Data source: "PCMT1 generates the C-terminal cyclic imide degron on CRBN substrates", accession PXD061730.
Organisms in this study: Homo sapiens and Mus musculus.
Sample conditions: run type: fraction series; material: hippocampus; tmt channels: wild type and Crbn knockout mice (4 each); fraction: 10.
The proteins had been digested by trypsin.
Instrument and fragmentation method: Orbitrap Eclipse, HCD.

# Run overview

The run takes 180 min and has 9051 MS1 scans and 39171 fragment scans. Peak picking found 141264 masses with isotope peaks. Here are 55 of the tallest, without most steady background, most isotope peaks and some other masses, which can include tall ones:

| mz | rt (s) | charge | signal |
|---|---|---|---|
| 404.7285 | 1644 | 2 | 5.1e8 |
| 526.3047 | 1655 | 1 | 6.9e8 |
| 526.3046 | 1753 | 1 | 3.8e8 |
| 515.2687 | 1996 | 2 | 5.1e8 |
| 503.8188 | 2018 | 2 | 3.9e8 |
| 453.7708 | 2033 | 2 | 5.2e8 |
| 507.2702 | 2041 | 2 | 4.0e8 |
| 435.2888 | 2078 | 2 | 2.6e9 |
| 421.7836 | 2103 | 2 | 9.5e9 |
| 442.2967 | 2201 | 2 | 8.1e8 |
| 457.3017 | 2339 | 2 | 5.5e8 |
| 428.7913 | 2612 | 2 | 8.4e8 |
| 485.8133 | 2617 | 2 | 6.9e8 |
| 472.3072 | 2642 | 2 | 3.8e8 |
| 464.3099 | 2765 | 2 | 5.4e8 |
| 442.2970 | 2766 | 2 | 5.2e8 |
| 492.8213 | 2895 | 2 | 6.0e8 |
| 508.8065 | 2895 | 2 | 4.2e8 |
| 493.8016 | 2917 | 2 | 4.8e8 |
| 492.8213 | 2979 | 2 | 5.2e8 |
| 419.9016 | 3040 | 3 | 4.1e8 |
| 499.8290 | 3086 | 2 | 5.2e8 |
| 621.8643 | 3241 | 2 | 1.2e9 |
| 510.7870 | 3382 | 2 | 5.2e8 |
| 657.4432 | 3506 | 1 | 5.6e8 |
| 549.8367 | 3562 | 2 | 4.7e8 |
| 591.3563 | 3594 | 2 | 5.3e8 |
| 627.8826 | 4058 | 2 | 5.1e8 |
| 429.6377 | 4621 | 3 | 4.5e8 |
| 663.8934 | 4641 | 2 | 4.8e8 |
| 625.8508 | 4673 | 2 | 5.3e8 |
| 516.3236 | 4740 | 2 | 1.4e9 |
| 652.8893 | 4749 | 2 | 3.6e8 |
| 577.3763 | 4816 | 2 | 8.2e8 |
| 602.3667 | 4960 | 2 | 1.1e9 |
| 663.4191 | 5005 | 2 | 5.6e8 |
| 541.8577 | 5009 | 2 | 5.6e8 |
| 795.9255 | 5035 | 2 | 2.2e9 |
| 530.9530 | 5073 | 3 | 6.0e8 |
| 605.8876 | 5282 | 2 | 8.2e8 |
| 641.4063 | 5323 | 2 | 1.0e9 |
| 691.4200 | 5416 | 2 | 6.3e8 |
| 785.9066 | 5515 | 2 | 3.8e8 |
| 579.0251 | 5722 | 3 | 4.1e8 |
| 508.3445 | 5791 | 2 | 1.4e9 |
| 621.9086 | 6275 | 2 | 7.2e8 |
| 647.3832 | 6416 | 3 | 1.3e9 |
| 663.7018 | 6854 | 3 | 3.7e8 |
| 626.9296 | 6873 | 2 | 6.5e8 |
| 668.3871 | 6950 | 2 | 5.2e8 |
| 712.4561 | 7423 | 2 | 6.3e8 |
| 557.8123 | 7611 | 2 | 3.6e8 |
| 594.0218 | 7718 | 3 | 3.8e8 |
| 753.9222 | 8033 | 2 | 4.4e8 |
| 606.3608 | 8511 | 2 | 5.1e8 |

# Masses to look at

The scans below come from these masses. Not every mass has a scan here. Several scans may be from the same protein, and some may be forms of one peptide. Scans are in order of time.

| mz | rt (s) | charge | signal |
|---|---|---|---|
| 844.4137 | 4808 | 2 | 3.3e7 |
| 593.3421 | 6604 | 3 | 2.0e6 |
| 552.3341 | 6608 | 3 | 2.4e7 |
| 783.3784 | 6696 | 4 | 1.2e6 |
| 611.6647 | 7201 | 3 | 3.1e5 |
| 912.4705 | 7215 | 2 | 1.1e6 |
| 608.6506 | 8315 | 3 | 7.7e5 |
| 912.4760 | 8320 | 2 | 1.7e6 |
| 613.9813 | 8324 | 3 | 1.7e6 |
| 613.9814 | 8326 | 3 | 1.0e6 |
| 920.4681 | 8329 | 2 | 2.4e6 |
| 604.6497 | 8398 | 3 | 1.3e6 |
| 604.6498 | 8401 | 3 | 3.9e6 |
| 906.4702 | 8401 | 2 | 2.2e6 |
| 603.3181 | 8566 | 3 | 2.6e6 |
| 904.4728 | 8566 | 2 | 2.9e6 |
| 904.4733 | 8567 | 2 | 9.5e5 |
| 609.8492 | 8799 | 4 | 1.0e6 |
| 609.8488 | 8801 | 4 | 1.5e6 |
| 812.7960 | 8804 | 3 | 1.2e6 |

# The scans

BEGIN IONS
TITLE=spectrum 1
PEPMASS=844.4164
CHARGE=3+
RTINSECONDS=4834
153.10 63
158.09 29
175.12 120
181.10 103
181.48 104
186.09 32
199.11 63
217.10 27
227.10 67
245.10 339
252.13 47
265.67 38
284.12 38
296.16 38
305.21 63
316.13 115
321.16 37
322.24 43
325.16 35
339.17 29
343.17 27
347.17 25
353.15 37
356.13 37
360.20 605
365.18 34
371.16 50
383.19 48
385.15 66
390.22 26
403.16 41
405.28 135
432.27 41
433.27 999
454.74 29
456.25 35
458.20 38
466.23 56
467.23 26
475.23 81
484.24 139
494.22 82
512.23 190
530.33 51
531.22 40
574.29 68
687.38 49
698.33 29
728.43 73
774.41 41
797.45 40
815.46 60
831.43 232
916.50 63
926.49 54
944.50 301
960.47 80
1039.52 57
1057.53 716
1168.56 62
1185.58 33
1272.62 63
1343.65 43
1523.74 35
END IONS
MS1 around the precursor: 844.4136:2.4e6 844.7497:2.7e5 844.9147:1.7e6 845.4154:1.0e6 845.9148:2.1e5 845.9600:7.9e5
Candidates, best first:
1. (+304.21)-QPPTSEPM(+15.99)ASQPEGSLVDGQR 0.99
Protein: Spectrin beta chain (Sptbn2, Q68FG2)
Matched peaks: 433.27: b1, 1057.53: y10, 360.20: y3, 245.10: PM(+15.99) internal, 944.50: b6, 831.43: y8, 512.23: PPTSE internal, 484.24: PEGSL internal, 405.28: a1, 175.12: y1, 316.13: PM(+15.99)A internal, 181.10: PT-H2O internal, 475.23: y4, 960.47: y9, 728.43: b4, 574.29: y5, 227.10: EP internal, 1272.62: y12, 199.11: PT internal, 305.21: tag ion, 916.50: a6, 1168.56: y11-NH3, 815.46: b5, 1039.52: y10-H2O, 926.49: b6-H2O, 530.33: b2, 371.16: PEGS internal, 687.38: y6, 383.19: PPTS internal, 1343.65: y13, 774.41: y7, 403.16: PM(+15.99)AS internal, 531.22: PM(+15.99)ASQ internal, 797.45: b5-H2O, 458.20: y4-NH3, 284.12: PEG internal, 296.16: PPT internal, 1523.74: y15-CH4SO, 1185.58: y11, 186.09: GQ internal, 158.09: y1-NH3, 217.10: PM(+15.99)-CO internal, 343.17: y3-NH3

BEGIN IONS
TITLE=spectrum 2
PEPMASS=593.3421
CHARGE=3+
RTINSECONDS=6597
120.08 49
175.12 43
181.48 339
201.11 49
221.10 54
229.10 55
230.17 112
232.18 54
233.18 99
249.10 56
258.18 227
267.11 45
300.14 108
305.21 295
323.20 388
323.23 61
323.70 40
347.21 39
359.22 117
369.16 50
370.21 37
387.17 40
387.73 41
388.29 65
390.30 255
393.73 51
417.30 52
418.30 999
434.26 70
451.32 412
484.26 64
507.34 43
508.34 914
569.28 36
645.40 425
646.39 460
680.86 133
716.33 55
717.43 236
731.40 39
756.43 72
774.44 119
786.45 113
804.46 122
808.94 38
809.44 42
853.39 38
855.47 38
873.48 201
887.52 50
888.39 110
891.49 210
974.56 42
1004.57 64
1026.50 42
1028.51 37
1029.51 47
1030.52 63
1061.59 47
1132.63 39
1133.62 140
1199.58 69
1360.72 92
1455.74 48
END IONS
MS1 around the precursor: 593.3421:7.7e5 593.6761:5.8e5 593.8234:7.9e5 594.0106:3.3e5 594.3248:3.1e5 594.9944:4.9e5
Candidates, best first:
1. (+304.21)-LPMASSLEHGK(+304.21) 0.99
Protein: Spectrin beta chain (Sptbn2, Q68FG2)
Matched peaks: 418.30: b1, 508.34: y2, 646.39: b3, 645.40: y3, 451.32: y1, 323.20: y3++, 305.21: tag ion, 390.30: a1, 717.43: b4, 891.49: b6, 873.48: b6-H2O, 1133.62: b8, 680.86: y10++, 804.46: b5, 774.44: y4, 786.45: b5-H2O, 300.14: PMA internal, 1360.72: y10, 756.43: y4-H2O, 1004.57: b7, 249.10: EH-H2O internal, 229.10: PM internal, 887.52: y5, 201.11: PM-CO internal, 1061.59: y7, 267.11: EH internal, 974.56: y6, 387.73: y4++, 387.17: PMAS internal, 1132.63: y8

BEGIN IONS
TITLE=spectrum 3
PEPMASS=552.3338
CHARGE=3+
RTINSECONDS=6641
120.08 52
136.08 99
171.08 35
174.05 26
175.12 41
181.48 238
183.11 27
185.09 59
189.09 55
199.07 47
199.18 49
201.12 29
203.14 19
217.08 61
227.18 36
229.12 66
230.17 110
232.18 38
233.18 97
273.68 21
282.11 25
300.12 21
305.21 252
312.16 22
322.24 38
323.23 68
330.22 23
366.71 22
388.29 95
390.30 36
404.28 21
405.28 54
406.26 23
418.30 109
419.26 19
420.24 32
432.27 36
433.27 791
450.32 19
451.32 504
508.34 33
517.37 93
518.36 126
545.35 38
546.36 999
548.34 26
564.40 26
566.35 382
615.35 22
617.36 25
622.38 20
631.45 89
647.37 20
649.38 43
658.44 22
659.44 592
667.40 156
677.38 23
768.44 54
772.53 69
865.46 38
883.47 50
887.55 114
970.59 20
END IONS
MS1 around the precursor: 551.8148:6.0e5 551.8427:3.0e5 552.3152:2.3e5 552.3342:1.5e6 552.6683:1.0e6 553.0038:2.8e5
Candidates, best first:
1. (+304.21)-QLLLDTTDK(+304.21) 0.99
Protein: Spectrin beta chain (Sptbn2, Q68FG2)
Matched peaks: 546.36: b2, 433.27: b1, 659.44: b3, 451.32: y1, 566.35: y2, 305.21: tag ion, 667.40: y3, 518.36: a2, 887.55: b5, 631.45: a3, 772.53: b4, 229.12: LD internal, 217.08: DT internal, 189.09: DT-CO internal, 768.44: y4, 405.28: a1, 883.47: y5, 199.18: LL-CO internal, 199.07: DT-H2O internal, 649.38: y3-H2O, 865.46: y5-H2O, 227.18: LL internal, 201.12: LD-CO internal, 548.34: y2-H2O, 970.59: b6-H2O

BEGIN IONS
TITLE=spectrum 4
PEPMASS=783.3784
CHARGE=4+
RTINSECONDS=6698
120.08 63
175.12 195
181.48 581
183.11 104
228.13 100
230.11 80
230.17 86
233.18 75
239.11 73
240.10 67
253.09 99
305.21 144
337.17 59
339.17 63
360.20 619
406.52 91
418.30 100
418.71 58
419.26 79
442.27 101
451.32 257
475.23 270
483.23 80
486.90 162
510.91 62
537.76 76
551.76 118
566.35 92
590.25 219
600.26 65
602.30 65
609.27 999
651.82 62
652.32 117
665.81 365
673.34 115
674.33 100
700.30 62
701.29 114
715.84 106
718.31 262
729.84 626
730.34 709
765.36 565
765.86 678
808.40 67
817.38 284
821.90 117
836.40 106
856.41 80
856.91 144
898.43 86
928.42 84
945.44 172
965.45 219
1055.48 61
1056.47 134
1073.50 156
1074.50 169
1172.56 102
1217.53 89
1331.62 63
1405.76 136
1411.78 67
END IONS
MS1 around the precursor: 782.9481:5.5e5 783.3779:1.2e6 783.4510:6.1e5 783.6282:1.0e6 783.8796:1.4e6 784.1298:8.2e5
Candidates, best first:
1. (+304.21)-HC(+57.02)AYEHDIQALSTQVQQVQDDGQR 0.99
Protein: Spectrin beta chain (Sptbn2, Q68FG2)
Matched peaks: 609.27: b7++, 730.34: b9++ 13C, 765.86: b10++ 13C, 729.84: b9++, 360.20: y3, 765.36: b10++, 665.81: b8++, 817.38: y7, 475.23: y4, 718.31: y6, 590.25: y5, 965.45: b5, 175.12: y1, 945.44: y8, 1074.50: y9 13C, 486.90: b9+++, 1073.50: y9, 856.91: b12-H2O++ 13C, 305.21: tag ion, 1056.47: y9-NH3, 551.76: b6++, 821.90: b11++, 673.34: b3, 701.29: y6-NH3, 836.40: b4, 1172.56: y10, 442.27: b1, 228.13: QV internal, 253.09: HD internal, 406.52: b7+++, 1217.53: b7, 928.42: y8-NH3, 483.23: b5++, 856.41: b12-H2O++, 230.11: TQ internal, 808.40: a4, 600.26: b7-H2O++, 602.30: b2, 700.30: y6-H2O, 1055.48: y9-H2O, 337.17: b3++, 418.71: b4++

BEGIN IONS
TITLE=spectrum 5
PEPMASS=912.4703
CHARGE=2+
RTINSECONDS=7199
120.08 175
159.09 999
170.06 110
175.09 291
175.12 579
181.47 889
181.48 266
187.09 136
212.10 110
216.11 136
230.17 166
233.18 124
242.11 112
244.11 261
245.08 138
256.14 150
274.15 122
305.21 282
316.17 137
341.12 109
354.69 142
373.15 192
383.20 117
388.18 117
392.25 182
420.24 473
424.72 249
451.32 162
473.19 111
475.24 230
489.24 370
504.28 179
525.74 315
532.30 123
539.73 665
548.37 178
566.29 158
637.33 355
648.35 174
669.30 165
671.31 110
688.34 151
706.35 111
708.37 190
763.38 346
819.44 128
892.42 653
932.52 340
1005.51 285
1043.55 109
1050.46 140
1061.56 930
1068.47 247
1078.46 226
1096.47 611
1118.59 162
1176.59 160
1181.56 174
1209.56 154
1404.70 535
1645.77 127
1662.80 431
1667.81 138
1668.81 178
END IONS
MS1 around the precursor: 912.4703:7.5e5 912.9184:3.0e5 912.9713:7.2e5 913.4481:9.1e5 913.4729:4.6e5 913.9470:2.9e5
Candidates, best first:
1. (+304.21)-DVEDEILW(+15.99)VTER 0.90
Protein: Spectrin beta chain (Sptbn2, Q68FG2)
Matched peaks: 159.09: immonium W, 1061.56: y8, 892.42: b5, 175.12: y1, 1404.70: y11, 420.24: b1, 763.38: b4, 932.52: y7, 1005.51: b6, 305.21: tag ion, 392.25: a1, 504.28: y4, 648.35: b3, 1118.59: b7, 1176.59: y9, 688.34: y5-H2O, 819.44: y6, 388.18: y3-NH3, 706.35: y5, 473.19: VEDE internal, 1043.55: y8-H2O

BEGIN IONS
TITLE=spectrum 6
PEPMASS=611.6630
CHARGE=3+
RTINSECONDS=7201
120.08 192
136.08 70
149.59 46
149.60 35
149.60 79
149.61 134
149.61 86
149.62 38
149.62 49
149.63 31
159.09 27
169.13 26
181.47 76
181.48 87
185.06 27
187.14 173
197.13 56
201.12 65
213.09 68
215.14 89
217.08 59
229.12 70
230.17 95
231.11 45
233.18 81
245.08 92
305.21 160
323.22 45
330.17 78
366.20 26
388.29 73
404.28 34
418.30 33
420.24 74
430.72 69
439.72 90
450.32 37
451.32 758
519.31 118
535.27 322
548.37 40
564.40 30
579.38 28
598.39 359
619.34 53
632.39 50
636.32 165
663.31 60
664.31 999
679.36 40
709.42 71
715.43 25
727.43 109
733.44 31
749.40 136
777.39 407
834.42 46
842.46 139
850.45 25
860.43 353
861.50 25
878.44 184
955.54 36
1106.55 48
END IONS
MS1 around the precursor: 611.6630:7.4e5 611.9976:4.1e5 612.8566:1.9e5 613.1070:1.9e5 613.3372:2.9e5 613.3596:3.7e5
Candidates, best first:
1. (+304.21)-DDQ(+0.98)ITLDEFK(+304.21) 0.99
Protein: Visinin-like protein 1 (Vsnl1, P62761)
Matched peaks: 664.31: b3, 451.32: y1, 777.39: b4, 598.39: y2, 860.43: b5-H2O, 535.27: b2, 120.08: immonium F, 878.44: b5, 187.14: IT-CO internal, 636.32: a3, 305.21: tag ion, 842.46: y4, 749.40: a4, 727.43: y3, 245.08: DQ(+0.98) internal, 215.14: IT internal, 330.17: TLD internal, 420.24: b1, 709.42: y3-H2O, 229.12: LD internal, 201.12: LD-CO internal, 217.08: DQ(+0.98)-CO internal, 197.13: IT-H2O internal, 1106.55: b7, 955.54: y5, 850.45: a5

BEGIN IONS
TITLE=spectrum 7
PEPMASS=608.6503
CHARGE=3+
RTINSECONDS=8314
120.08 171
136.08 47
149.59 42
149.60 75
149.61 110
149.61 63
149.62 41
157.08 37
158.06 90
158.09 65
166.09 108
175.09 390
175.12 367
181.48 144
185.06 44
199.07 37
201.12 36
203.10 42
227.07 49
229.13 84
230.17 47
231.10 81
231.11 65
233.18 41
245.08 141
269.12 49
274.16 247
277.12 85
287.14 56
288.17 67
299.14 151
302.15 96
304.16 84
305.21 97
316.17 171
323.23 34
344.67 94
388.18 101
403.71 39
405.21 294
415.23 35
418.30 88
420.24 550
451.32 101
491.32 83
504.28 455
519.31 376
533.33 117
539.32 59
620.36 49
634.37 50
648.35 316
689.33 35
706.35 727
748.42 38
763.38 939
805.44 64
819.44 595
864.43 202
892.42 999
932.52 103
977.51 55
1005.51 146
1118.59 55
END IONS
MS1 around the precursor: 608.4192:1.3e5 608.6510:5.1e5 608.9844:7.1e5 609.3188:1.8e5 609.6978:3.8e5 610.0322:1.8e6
The same neutral mass as scan 5, in a different charge state, but 19 min later. The peaks in common include scan 5's b5, b6, b7, y1, y4, y5, y6 and y7.
Candidates, best first:
1. (+304.21)-DVEDEILW(+15.99)VTER 0.90
Protein: Spectrin beta chain (Sptbn2, Q68FG2)
Matched peaks: 892.42: b5, 763.38: b4, 706.35: y5, 819.44: y6, 420.24: b1, 504.28: y4, 519.31: b2, 175.12: y1, 648.35: b3, 405.21: y3, 274.16: W(+15.99)V-CO internal, 864.43: a5, 316.17: LW(+15.99) internal, 1005.51: b6, 245.08: ED internal, 932.52: y7, 388.18: y3-NH3, 305.21: tag ion, 302.15: W(+15.99)V internal, 344.67: y5-H2O++, 304.16: y2, 491.32: a2, 231.10: TE internal, 288.17: LW(+15.99)-CO internal, 158.09: y1-NH3, 287.14: y2-NH3, 1118.59: b7, 977.51: a6, 227.07: ED-H2O internal, 620.36: a3, 203.10: TE-CO internal, 201.12: VT internal, 415.23: LW(+15.99)V internal, 689.33: y5-NH3

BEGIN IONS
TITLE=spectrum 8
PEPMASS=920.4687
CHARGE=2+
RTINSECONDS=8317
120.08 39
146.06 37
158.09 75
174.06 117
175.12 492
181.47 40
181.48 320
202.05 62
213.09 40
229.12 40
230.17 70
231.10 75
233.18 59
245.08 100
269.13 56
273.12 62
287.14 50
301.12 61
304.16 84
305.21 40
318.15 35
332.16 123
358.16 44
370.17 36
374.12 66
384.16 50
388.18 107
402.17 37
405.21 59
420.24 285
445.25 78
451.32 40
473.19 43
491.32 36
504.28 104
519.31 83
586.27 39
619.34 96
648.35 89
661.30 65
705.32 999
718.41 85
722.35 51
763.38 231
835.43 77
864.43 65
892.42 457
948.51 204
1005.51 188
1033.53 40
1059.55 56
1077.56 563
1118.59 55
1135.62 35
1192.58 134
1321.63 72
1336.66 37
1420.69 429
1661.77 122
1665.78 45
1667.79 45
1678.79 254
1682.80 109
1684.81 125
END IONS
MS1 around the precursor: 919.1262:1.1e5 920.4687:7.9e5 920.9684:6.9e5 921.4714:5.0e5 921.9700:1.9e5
Compared with scan 7, the neutral mass is about 15.99 Da heavier. Shared peaks include scan 7's b4, b5, b6, b7, y1, y2, y3 and y4. Shifted by that mass: scan 7's y5 to 722.35, y6 to 835.43, y7 to 948.51.
Candidates, best first:
1. (+304.21)-DVEDEILW(+31.99)VTER 0.90
Protein: Spectrin beta chain (Sptbn2, Q68FG2)
Matched peaks: 705.32: y5-NH3, 1077.56: y8, 175.12: y1, 892.42: b5, 1420.69: y11, 420.24: b1, 763.38: b4, 948.51: y7, 1005.51: b6, 1192.58: y9, 332.16: LW(+31.99) internal, 388.18: y3-NH3, 504.28: y4, 245.08: ED internal, 648.35: b3, 304.16: y2, 519.31: b2, 445.25: ILW(+31.99) internal, 835.43: y6, 158.09: y1-NH3, 231.10: TE internal, 1321.63: y10, 374.12: EDE internal, 864.43: a5, 405.21: y3, 1059.55: y8-H2O, 1118.59: b7, 722.35: y5, 287.14: y2-NH3, 358.16: DEI internal, 473.19: VEDE internal, 213.09: TE-H2O internal, 229.12: VE internal, 305.21: tag ion, 1336.66: b8, 491.32: a2, 318.15: W(+31.99)V internal

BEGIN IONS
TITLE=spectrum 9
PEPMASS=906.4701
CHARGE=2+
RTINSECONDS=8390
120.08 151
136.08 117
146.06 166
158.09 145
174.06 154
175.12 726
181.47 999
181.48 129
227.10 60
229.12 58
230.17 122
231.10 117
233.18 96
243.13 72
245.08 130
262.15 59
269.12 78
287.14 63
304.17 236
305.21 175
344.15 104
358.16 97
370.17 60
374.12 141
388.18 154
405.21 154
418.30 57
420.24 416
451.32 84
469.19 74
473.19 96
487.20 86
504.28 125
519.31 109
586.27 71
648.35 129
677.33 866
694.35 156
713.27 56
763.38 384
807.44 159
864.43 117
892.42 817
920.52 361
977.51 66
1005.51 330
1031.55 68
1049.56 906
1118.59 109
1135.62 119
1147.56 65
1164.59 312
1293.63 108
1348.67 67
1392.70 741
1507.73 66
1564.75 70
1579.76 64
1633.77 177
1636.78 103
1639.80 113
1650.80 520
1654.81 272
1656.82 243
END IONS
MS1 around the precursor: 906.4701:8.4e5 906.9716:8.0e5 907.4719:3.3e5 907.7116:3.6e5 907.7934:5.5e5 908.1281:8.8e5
Compared with scan 5, the neutral mass is about 12.00 Da lighter. Recurring here: scan 5's b1, b3, b4, b5, b6, b7, y1 and y4. Shifted by that mass: scan 5's y5 to 694.35, y6 to 807.44, y7 to 920.52, y8 to 1049.56, y9 to 1164.59.
Candidates, best first:
1. (+304.21)-DVEDEILW(+3.99)VTER 0.90
Protein: Spectrin beta chain (Sptbn2, Q68FG2)
Matched peaks: 1049.56: y8, 677.33: y5-NH3, 892.42: b5, 1392.70: y11, 175.12: y1, 420.24: b1, 763.38: b4, 920.52: y7, 1005.51: b6, 1164.59: y9, 304.17: y2, 305.21: tag ion, 807.44: y6, 694.35: y5, 405.21: y3, 388.18: y3-NH3, 158.09: y1-NH3, 374.12: EDE internal, 245.08: ED internal, 648.35: b3, 504.28: y4, 231.10: TE internal, 864.43: a5, 1118.59: b7, 519.31: b2, 1293.63: y10, 344.15: VED internal, 358.16: DEI internal, 473.19: VEDE internal, 487.20: EDEI internal, 243.13: EI internal, 1031.55: y8-H2O, 977.51: a6, 1147.56: y9-NH3, 287.14: y2-NH3, 229.12: VE internal

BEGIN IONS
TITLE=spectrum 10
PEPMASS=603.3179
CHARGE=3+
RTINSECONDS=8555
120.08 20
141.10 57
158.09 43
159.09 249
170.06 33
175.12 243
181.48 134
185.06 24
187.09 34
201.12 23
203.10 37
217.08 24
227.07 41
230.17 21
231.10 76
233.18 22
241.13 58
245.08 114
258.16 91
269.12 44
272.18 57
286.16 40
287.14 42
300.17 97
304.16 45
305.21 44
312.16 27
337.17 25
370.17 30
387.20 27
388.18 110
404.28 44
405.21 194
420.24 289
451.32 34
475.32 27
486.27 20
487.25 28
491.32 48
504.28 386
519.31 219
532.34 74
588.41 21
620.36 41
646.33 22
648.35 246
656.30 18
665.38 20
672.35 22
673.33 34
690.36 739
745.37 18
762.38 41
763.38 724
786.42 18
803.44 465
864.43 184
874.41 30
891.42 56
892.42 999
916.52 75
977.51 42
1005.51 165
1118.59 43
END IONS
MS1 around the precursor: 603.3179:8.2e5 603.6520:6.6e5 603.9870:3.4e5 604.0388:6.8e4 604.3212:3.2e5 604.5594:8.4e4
Against scan 9, the neutral mass is about 3.99 Da lighter. The peaks in common include that scan's b4, b5, b6, b7, y1, y2, y3 and y4. Moved by the same mass: that scan's y5 to 690.36, y6 to 803.44, y7 to 916.52.
Candidates, best first:
1. (+304.21)-DVEDEILWVTER 0.99
Protein: Spectrin beta chain (Sptbn2, Q68FG2)
Matched peaks: 892.42: b5, 690.36: y5, 763.38: b4, 803.44: y6, 504.28: y4, 420.24: b1, 159.09: immonium W, 648.35: b3, 175.12: y1, 519.31: b2, 405.21: y3, 864.43: a5, 1005.51: b6, 245.08: ED internal, 388.18: y3-NH3, 300.17: LW internal, 258.16: WV-CO internal, 231.10: TE internal, 916.52: y7, 272.18: LW-CO internal, 491.32: a2, 304.16: y2, 305.21: tag ion, 158.09: y1-NH3, 1118.59: b7, 287.14: y2-NH3, 977.51: a6, 620.36: a3, 227.07: ED-H2O internal, 286.16: WV internal, 203.10: TE-CO internal, 673.33: y5-NH3, 874.41: b5-H2O, 487.25: y4-NH3, 387.20: y3-H2O, 337.17: y5-NH3++, 217.08: ED-CO internal, 201.12: VT internal, 672.35: y5-H2O, 486.27: y4-H2O, 745.37: b4-H2O, 786.42: y6-NH3

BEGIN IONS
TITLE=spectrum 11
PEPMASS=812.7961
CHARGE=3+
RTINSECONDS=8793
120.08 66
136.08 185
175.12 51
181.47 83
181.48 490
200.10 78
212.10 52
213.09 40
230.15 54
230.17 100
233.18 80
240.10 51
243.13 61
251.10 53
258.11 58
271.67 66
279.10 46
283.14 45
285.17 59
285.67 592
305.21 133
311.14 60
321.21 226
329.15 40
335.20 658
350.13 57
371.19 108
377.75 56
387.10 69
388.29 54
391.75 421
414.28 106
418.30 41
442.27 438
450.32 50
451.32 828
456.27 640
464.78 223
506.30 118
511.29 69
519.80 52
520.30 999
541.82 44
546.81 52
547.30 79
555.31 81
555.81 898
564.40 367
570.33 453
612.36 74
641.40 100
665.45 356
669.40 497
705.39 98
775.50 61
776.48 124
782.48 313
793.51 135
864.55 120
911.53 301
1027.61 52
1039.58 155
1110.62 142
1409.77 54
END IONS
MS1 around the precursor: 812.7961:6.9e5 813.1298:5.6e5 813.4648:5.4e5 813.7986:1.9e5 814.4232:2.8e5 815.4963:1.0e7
Candidates, best first:
1. (+304.21)-HQVLEQALADYAQTIK(+304.21) 0.99
Protein: Spectrin beta chain (Sptbn2, Q68FG2)
Matched peaks: 520.30: b6++, 555.81: b7++, 451.32: y1, 335.20: b3++, 456.27: b5++, 285.67: b2++, 669.40: b3, 570.33: b2, 442.27: b1, 391.75: b4++, 564.40: y2, 665.45: y3, 782.48: b4, 911.53: b5, 136.08: immonium Y, 1039.58: b6, 1110.62: b7, 793.51: y4, 305.21: tag ion, 776.48: y4-NH3, 864.55: y5, 371.19: LEQ internal, 414.28: a1, 641.40: a3, 705.39: b10++, 547.30: b7-NH3++, 200.10: QA internal, 612.36: b8++, 511.29: b6-H2O++, 243.13: LE internal, 775.50: y4-H2O, 311.14: EQA-H2O internal, 258.11: EQ internal, 350.13: ADY internal, 1409.77: b10, 251.10: DY-CO internal, 546.81: b7-H2O++, 1027.61: y6, 240.10: EQ-H2O internal, 279.10: DY internal, 329.15: EQA internal

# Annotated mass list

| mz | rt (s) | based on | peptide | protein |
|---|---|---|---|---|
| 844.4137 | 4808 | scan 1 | (+304.21)-QPPTSEPM(+15.99)ASQPEGSLVDGQR | Sptbn2 |
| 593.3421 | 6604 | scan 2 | (+304.21)-LPMASSLEHGK(+304.21) | Sptbn2 |
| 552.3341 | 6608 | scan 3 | (+304.21)-QLLLDTTDK(+304.21) | Sptbn2 |
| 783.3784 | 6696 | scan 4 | (+304.21)-HC(+57.02)AYEHDIQALSTQVQQVQDDGQR | Sptbn2 |
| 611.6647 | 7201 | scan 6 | (+304.21)-DDQ(+0.98)ITLDEFK(+304.21) | Vsnl1 |
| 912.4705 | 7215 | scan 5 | (+304.21)-DVEDEILW(+15.99)VTER | Sptbn2 |
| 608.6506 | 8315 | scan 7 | (+304.21)-DVEDEILW(+15.99)VTER | Sptbn2 |
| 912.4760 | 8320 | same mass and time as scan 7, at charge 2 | (+304.21)-DVEDEILW(+15.99)VTER | Sptbn2 |
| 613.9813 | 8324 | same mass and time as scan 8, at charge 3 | (+304.21)-DVEDEILW(+31.99)VTER | Sptbn2 |
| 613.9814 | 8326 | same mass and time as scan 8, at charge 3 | (+304.21)-DVEDEILW(+31.99)VTER | Sptbn2 |
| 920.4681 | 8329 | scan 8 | (+304.21)-DVEDEILW(+31.99)VTER | Sptbn2 |
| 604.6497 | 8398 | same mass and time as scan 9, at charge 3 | (+304.21)-DVEDEILW(+3.99)VTER | Sptbn2 |
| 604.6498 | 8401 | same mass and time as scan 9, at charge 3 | (+304.21)-DVEDEILW(+3.99)VTER | Sptbn2 |
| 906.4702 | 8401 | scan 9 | (+304.21)-DVEDEILW(+3.99)VTER | Sptbn2 |
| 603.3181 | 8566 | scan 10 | (+304.21)-DVEDEILWVTER | Sptbn2 |
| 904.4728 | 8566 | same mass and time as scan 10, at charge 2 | (+304.21)-DVEDEILWVTER | Sptbn2 |
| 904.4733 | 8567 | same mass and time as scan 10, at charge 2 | (+304.21)-DVEDEILWVTER | Sptbn2 |
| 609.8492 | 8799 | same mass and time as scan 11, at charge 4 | (+304.21)-HQVLEQALADYAQTIK(+304.21) | Sptbn2 |
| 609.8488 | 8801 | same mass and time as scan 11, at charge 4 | (+304.21)-HQVLEQALADYAQTIK(+304.21) | Sptbn2 |
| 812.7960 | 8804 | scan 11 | (+304.21)-HQVLEQALADYAQTIK(+304.21) | Sptbn2 |

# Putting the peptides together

- Scans 1, 2, 3, 4, 5, 7, 8, 9, 10 and 11: 6 peptides of Spectrin beta chain (Sptbn2, Q68FG2). These scans cover residues 1496-1518, 1630-1645, 1842-1865, 1901-1909 and 2097-2117 of its 2388 residues.